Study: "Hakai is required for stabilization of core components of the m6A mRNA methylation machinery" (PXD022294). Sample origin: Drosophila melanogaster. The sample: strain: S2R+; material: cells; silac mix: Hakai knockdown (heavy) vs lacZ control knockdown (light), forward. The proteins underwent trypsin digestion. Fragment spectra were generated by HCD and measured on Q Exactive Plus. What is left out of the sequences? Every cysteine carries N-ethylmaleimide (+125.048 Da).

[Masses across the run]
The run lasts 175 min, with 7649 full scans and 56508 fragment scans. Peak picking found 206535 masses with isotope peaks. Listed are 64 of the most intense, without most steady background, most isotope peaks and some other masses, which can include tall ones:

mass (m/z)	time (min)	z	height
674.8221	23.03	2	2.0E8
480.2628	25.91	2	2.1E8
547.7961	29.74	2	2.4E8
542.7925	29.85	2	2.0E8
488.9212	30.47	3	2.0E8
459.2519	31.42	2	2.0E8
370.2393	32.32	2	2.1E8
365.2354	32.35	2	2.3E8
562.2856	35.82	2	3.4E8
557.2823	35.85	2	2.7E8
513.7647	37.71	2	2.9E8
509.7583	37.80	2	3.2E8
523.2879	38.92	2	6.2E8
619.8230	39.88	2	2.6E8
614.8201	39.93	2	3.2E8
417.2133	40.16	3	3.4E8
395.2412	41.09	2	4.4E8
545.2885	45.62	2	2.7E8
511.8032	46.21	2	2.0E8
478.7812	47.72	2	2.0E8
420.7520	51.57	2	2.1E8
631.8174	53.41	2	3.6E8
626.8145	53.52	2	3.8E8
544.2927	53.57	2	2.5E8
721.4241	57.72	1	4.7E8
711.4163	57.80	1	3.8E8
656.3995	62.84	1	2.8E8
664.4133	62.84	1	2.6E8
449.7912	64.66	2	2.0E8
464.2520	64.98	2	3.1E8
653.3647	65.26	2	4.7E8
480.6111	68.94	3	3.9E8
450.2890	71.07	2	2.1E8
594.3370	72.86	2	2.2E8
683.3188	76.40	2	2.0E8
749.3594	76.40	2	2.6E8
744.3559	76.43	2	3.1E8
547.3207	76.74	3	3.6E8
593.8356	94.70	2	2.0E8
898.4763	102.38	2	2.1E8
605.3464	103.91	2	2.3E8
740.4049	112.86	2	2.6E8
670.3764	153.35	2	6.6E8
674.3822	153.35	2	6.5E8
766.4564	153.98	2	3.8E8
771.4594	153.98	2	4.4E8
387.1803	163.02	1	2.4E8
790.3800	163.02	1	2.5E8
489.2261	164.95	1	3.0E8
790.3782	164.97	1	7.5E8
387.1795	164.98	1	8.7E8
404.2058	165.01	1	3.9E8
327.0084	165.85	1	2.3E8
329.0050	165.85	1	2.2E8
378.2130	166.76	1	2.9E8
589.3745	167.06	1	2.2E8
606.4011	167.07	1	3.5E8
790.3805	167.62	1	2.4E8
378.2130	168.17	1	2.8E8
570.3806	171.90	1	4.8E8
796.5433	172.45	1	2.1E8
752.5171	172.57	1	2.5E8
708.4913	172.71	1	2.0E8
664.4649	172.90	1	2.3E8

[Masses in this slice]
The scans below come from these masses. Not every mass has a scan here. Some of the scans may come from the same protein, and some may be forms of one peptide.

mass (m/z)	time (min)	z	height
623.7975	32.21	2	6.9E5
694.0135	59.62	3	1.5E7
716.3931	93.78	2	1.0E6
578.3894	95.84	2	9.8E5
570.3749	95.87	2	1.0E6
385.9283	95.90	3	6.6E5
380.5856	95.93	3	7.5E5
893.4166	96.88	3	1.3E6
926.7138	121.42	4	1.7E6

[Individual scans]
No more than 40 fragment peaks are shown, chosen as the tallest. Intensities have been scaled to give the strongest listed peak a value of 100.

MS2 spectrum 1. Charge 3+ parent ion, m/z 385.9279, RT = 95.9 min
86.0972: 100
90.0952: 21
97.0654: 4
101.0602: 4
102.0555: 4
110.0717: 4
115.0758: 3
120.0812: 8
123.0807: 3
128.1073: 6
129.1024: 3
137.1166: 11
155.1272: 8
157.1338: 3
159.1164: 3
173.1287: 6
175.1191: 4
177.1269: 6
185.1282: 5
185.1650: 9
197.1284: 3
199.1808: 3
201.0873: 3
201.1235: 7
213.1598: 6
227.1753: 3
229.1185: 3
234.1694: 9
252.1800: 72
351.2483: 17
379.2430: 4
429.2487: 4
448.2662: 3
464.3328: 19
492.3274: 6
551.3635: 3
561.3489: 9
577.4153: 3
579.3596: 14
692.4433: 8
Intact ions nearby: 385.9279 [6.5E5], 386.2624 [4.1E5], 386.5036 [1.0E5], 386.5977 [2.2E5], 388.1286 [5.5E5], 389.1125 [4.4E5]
Ranking:
#1 K[Label:13C(6)15N(2)]IELSILVPK[Label:13C(6)15N(2)], near certain
Explained peaks:
86.0972: 100 <immonium L/I>
90.0952: 21 <?>
97.0654: 4 <?>
101.0602: 4 <?>
102.0555: 4 <immonium E>
110.0717: 4 <?>
115.0758: 3 <?>
120.0812: 8 <?>
123.0807: 3 <?>
128.1073: 6 <?>
129.1024: 3 <?>
137.1166: 11 <y1-18>
155.1272: 8 <y1>
157.1338: 3 <?>
159.1164: 3 <?>
173.1287: 6 <int. LS-28>
175.1191: 4 <?>
177.1269: 6 <?>
185.1282: 5 <?>
185.1650: 9 <int. LV-28>
197.1284: 3 <int. VP>
199.1808: 3 <int. IL-28>
201.0873: 3 <?>
201.1235: 7 <int. LS>
213.1598: 6 <int. LV>
227.1753: 3 <int. IL>
229.1185: 3 <?>
234.1694: 9 <y2-18>
252.1800: 72 <y2>
351.2483: 17 <y3>
379.2430: 4 <b3>
429.2487: 4 <?>
448.2662: 3 <?>
464.3328: 19 <y4>
492.3274: 6 <b4>
551.3635: 3 <a5>
561.3489: 9 <b5-18>
577.4153: 3 <y5>
579.3596: 14 <b5>
692.4433: 8 <b6>

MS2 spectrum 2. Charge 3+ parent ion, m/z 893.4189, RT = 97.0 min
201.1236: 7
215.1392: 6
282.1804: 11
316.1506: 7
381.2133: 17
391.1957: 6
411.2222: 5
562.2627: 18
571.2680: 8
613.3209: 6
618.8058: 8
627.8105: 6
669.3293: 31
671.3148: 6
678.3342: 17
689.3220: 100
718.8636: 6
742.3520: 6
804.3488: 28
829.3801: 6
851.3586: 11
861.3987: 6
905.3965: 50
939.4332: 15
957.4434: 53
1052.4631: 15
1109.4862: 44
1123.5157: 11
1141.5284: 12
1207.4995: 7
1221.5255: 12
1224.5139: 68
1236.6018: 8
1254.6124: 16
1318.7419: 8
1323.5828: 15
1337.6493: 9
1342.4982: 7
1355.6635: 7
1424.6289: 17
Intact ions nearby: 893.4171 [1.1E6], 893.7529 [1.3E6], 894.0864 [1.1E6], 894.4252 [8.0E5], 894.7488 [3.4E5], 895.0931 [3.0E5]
Ranking:
#1 VGETFHASQPSITVDGFTDPSNSER, near certain
Explained peaks:
201.1236: 7 <int. SI>
215.1392: 6 <int. IT>
282.1804: 11 <?>
316.1506: 7 <int. TVD>
381.2133: 17 <?>
391.1957: 6 <y3>
411.2222: 5 <?>
562.2627: 18 <b11-18^2>
571.2680: 8 <b11^2>
613.3209: 6 <int. PSITVD>
618.8058: 8 <b12-18^2>
627.8105: 6 <b12^2>
669.3293: 31 <b13-18^2>
671.3148: 6 <b6>
678.3342: 17 <b13^2>
689.3220: 100 <y6>
718.8636: 6 <b14-18^2>
742.3520: 6 <b7>
804.3488: 28 <y7>
829.3801: 6 <b8>
851.3586: 11 <?>
861.3987: 6 <y16^2>
905.3965: 50 <y8>
939.4332: 15 <b9-18>
957.4434: 53 <b9>
1052.4631: 15 <y9>
1109.4862: 44 <y10>
1123.5157: 11 <b11-18>
1141.5284: 12 <b11>
1207.4995: 7 <?>
1221.5255: 12 <?>
1224.5139: 68 <y11>
1236.6018: 8 <b12-18>
1254.6124: 16 <b12>
1318.7419: 8 <?>
1323.5828: 15 <y12>
1337.6493: 9 <b13-18>
1342.4982: 7 <?>
1355.6635: 7 <b13>
1424.6289: 17 <y13>

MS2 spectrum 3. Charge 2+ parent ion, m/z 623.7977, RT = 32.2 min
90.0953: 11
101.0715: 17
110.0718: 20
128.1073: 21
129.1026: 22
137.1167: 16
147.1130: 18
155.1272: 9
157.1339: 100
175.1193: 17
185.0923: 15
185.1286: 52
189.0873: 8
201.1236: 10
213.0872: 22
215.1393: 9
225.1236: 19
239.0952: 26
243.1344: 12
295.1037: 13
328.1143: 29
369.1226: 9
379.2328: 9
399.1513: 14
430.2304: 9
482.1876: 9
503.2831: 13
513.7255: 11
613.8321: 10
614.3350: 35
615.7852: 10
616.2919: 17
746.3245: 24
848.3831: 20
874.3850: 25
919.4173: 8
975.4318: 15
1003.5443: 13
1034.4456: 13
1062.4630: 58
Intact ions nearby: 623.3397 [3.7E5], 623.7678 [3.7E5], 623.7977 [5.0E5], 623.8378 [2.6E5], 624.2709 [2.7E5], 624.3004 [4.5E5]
Ranking:
#1 AISTQNCQTR, near certain
Explained peaks:
90.0953: 11 <?>
101.0715: 17 <immonium Q>
110.0718: 20 <?>
128.1073: 21 <?>
129.1026: 22 <?>
137.1167: 16 <?>
147.1130: 18 <?>
155.1272: 9 <?>
157.1339: 100 <a2>
175.1193: 17 <y1>
185.0923: 15 <?>
185.1286: 52 <b2>
189.0873: 8 <?>
201.1236: 10 <?>
213.0872: 22 <?>
215.1393: 9 <?>
225.1236: 19 <?>
239.0952: 26 <?>
243.1344: 12 <?>
295.1037: 13 <?>
328.1143: 29 <?>
369.1226: 9 <?>
379.2328: 9 <?>
399.1513: 14 <?>
430.2304: 9 <int. ISTQ>
482.1876: 9 <?>
503.2831: 13 <?>
513.7255: 11 <?>
613.8321: 10 <?>
614.3350: 35 <?>
615.7852: 10 <?>
616.2919: 17 <?>
746.3245: 24 <y5>
848.3831: 20 <?>
874.3850: 25 <y6>
919.4173: 8 <?>
975.4318: 15 <y7>
1003.5443: 13 <?>
1034.4456: 13 <?>
1062.4630: 58 <y8>

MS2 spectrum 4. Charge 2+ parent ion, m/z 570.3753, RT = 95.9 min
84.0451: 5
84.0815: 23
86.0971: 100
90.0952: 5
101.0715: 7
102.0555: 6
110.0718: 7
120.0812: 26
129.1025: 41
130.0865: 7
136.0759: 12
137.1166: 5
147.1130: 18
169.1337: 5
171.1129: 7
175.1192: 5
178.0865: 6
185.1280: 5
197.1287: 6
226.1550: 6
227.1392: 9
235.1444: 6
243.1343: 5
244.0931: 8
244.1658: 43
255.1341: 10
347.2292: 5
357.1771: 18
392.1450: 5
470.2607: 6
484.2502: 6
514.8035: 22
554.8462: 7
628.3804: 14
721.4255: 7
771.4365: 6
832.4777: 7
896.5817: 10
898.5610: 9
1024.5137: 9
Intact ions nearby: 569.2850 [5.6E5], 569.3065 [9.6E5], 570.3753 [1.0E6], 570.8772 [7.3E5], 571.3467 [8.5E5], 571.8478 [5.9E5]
Ranking:
#1 KIELSILVPK, very likely
Explained peaks:
84.0451: 5 <immonium E-18>
84.0815: 23 <immonium K-17>
86.0971: 100 <immonium L/I>
90.0952: 5 <?>
101.0715: 7 <?>
102.0555: 6 <immonium E>
110.0718: 7 <?>
120.0812: 26 <?>
129.1025: 41 <y1-18>
130.0865: 7 <y1-17>
136.0759: 12 <?>
137.1166: 5 <?>
147.1130: 18 <y1>
169.1337: 5 <?>
171.1129: 7 <?>
175.1192: 5 <?>
178.0865: 6 <?>
185.1280: 5 <?>
197.1287: 6 <?>
226.1550: 6 <y2-18>
227.1392: 9 <y2-17>
235.1444: 6 <?>
243.1343: 5 <?>
244.0931: 8 <?>
244.1658: 43 <y2>
255.1341: 10 <?>
347.2292: 5 <?>
357.1771: 18 <?>
392.1450: 5 <?>
470.2607: 6 <?>
484.2502: 6 <?>
514.8035: 22 <?>
554.8462: 7 <?>
628.3804: 14 <?>
721.4255: 7 <?>
771.4365: 6 <?>
832.4777: 7 <?>
896.5817: 10 <b8>
898.5610: 9 <y8>
1024.5137: 9 <?>

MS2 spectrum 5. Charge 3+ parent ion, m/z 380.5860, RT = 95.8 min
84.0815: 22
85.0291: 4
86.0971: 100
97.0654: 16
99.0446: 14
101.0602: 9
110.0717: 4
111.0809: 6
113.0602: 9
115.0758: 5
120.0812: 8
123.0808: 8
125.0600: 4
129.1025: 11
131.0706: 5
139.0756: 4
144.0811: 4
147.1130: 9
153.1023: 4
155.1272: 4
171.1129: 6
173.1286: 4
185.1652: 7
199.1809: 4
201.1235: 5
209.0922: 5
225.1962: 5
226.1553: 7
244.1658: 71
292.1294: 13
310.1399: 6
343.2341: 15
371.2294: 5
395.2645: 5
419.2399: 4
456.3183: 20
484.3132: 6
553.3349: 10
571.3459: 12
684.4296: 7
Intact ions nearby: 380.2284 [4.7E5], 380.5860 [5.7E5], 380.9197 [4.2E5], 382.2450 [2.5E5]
Ranking:
#1 KIELSILVPK, near certain
Explained peaks:
84.0815: 22 <immonium K-17>
85.0291: 4 <?>
86.0971: 100 <immonium L/I>
97.0654: 16 <?>
99.0446: 14 <?>
101.0602: 9 <?>
110.0717: 4 <?>
111.0809: 6 <?>
113.0602: 9 <?>
115.0758: 5 <?>
120.0812: 8 <?>
123.0808: 8 <?>
125.0600: 4 <?>
129.1025: 11 <y1-18>
131.0706: 5 <?>
139.0756: 4 <?>
144.0811: 4 <?>
147.1130: 9 <y1>
153.1023: 4 <?>
155.1272: 4 <?>
171.1129: 6 <?>
173.1286: 4 <int. LS-28>
185.1652: 7 <?>
199.1809: 4 <?>
201.1235: 5 <int. LS>
209.0922: 5 <?>
225.1962: 5 <?>
226.1553: 7 <y2-18>
244.1658: 71 <y2>
292.1294: 13 <?>
310.1399: 6 <?>
343.2341: 15 <y3>
371.2294: 5 <b3>
395.2645: 5 <?>
419.2399: 4 <?>
456.3183: 20 <y4>
484.3132: 6 <b4>
553.3349: 10 <b5-18>
571.3459: 12 <b5>
684.4296: 7 <b6>

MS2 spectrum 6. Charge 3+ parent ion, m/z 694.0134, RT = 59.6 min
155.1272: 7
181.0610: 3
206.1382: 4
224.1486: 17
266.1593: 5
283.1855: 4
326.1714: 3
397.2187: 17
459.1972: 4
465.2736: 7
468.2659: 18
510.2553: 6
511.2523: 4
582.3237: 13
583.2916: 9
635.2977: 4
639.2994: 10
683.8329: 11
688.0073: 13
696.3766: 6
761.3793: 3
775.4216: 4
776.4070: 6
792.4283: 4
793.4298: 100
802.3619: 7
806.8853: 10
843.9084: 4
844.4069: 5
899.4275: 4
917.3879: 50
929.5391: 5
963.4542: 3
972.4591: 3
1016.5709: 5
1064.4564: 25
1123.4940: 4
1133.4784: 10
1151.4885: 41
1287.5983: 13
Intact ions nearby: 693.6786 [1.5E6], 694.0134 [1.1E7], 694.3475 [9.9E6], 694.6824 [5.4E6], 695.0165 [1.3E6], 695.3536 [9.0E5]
Ranking: no reliable match

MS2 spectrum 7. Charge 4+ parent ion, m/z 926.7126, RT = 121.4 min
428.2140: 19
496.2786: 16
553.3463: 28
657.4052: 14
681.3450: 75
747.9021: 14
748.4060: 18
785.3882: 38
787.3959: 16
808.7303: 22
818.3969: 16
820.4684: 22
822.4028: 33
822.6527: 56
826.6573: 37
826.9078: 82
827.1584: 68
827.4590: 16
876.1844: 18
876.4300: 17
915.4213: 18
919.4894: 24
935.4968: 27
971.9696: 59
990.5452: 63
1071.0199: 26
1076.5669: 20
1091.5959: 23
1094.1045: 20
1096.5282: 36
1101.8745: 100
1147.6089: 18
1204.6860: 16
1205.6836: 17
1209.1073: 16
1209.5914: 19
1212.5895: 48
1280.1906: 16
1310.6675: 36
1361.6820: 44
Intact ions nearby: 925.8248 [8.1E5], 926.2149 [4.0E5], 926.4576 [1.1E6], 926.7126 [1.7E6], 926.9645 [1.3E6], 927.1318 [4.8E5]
Ranking:
#1 SLPTPPDSIVDYPLDNHTHQIPNNTDYNAAIIR picked at isotope +2, toss-up
#2 SLPTPPDSIVDYPLDN[Deamidated]HTHQIPNNTDYNAAIIR picked at isotope +1, long shot
Deamidation and a 13C precursor both add about 1 Da.
Explained peaks, taking the likeliest candidate:
428.2140: 19 <?>
496.2786: 16 <b5>
553.3463: 28 <?>
657.4052: 14 <y6>
681.3450: 75 <y12^2>
747.9021: 14 <?>
748.4060: 18 <?>
785.3882: 38 <?>
787.3959: 16 <?>
808.7303: 22 <?>
818.3969: 16 <?>
820.4684: 22 <y7>
822.4028: 33 <?>
822.6527: 56 <?>
826.6573: 37 <?>
826.9078: 82 <?>
827.1584: 68 <?>
827.4590: 16 <?>
876.1844: 18 <y31^4>
876.4300: 17 <y31^4 iso1>
915.4213: 18 <?>
919.4894: 24 <?>
935.4968: 27 <y8>
971.9696: 59 <?>
990.5452: 63 <?>
1071.0199: 26 <?>
1076.5669: 20 <?>
1091.5959: 23 <?>
1094.1045: 20 <?>
1096.5282: 36 <?>
1101.8745: 100 <y29^3>
1147.6089: 18 <?>
1204.6860: 16 <?>
1205.6836: 17 <?>
1209.1073: 16 <y21^2>
1209.5914: 19 <?>
1212.5895: 48 <?>
1280.1906: 16 <?>
1310.6675: 36 <?>
1361.6820: 44 <y12>

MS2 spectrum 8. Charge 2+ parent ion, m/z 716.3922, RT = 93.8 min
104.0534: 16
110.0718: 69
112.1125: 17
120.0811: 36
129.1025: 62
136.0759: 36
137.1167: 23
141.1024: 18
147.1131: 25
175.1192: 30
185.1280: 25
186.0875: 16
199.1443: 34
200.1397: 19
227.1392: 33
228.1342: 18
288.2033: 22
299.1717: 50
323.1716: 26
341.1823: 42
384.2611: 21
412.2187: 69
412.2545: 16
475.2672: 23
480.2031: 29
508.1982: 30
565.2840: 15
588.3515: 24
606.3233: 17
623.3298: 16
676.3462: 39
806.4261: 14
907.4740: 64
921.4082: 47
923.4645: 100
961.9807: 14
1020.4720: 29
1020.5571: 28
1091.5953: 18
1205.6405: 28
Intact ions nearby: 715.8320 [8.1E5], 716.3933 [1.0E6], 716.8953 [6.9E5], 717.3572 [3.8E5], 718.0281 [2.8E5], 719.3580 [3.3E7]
Ranking: no peptide assigned

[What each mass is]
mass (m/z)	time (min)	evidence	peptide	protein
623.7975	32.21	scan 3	AISTQNCQTR	Smox
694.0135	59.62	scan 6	no label	-
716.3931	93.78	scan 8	no label	-
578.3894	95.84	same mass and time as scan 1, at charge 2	K[Label:13C(6)15N(2)]IELSILVPK[Label:13C(6)15N(2)]	Smox
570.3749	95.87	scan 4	KIELSILVPK	Smox
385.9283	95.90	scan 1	K[Label:13C(6)15N(2)]IELSILVPK[Label:13C(6)15N(2)]	Smox
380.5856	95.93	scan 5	KIELSILVPK	Smox
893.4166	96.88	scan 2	VGETFHASQPSITVDGFTDPSNSER	Smox
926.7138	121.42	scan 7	SLPTPPDSIVDYPLDNHTHQIPNNTDYNAAIIR picked at isotope +2 (only a guess)	Smox, if the peptide is right

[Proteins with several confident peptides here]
- Scans 1, 2, 3, 4 and 5: 3 peptides of Mothers against decapentaplegic homolog (Smox, Q9TZQ2). These scans cover residues 50-59, 125-134 and 303-327 of its 484 residues. Scan 7 may belong here too.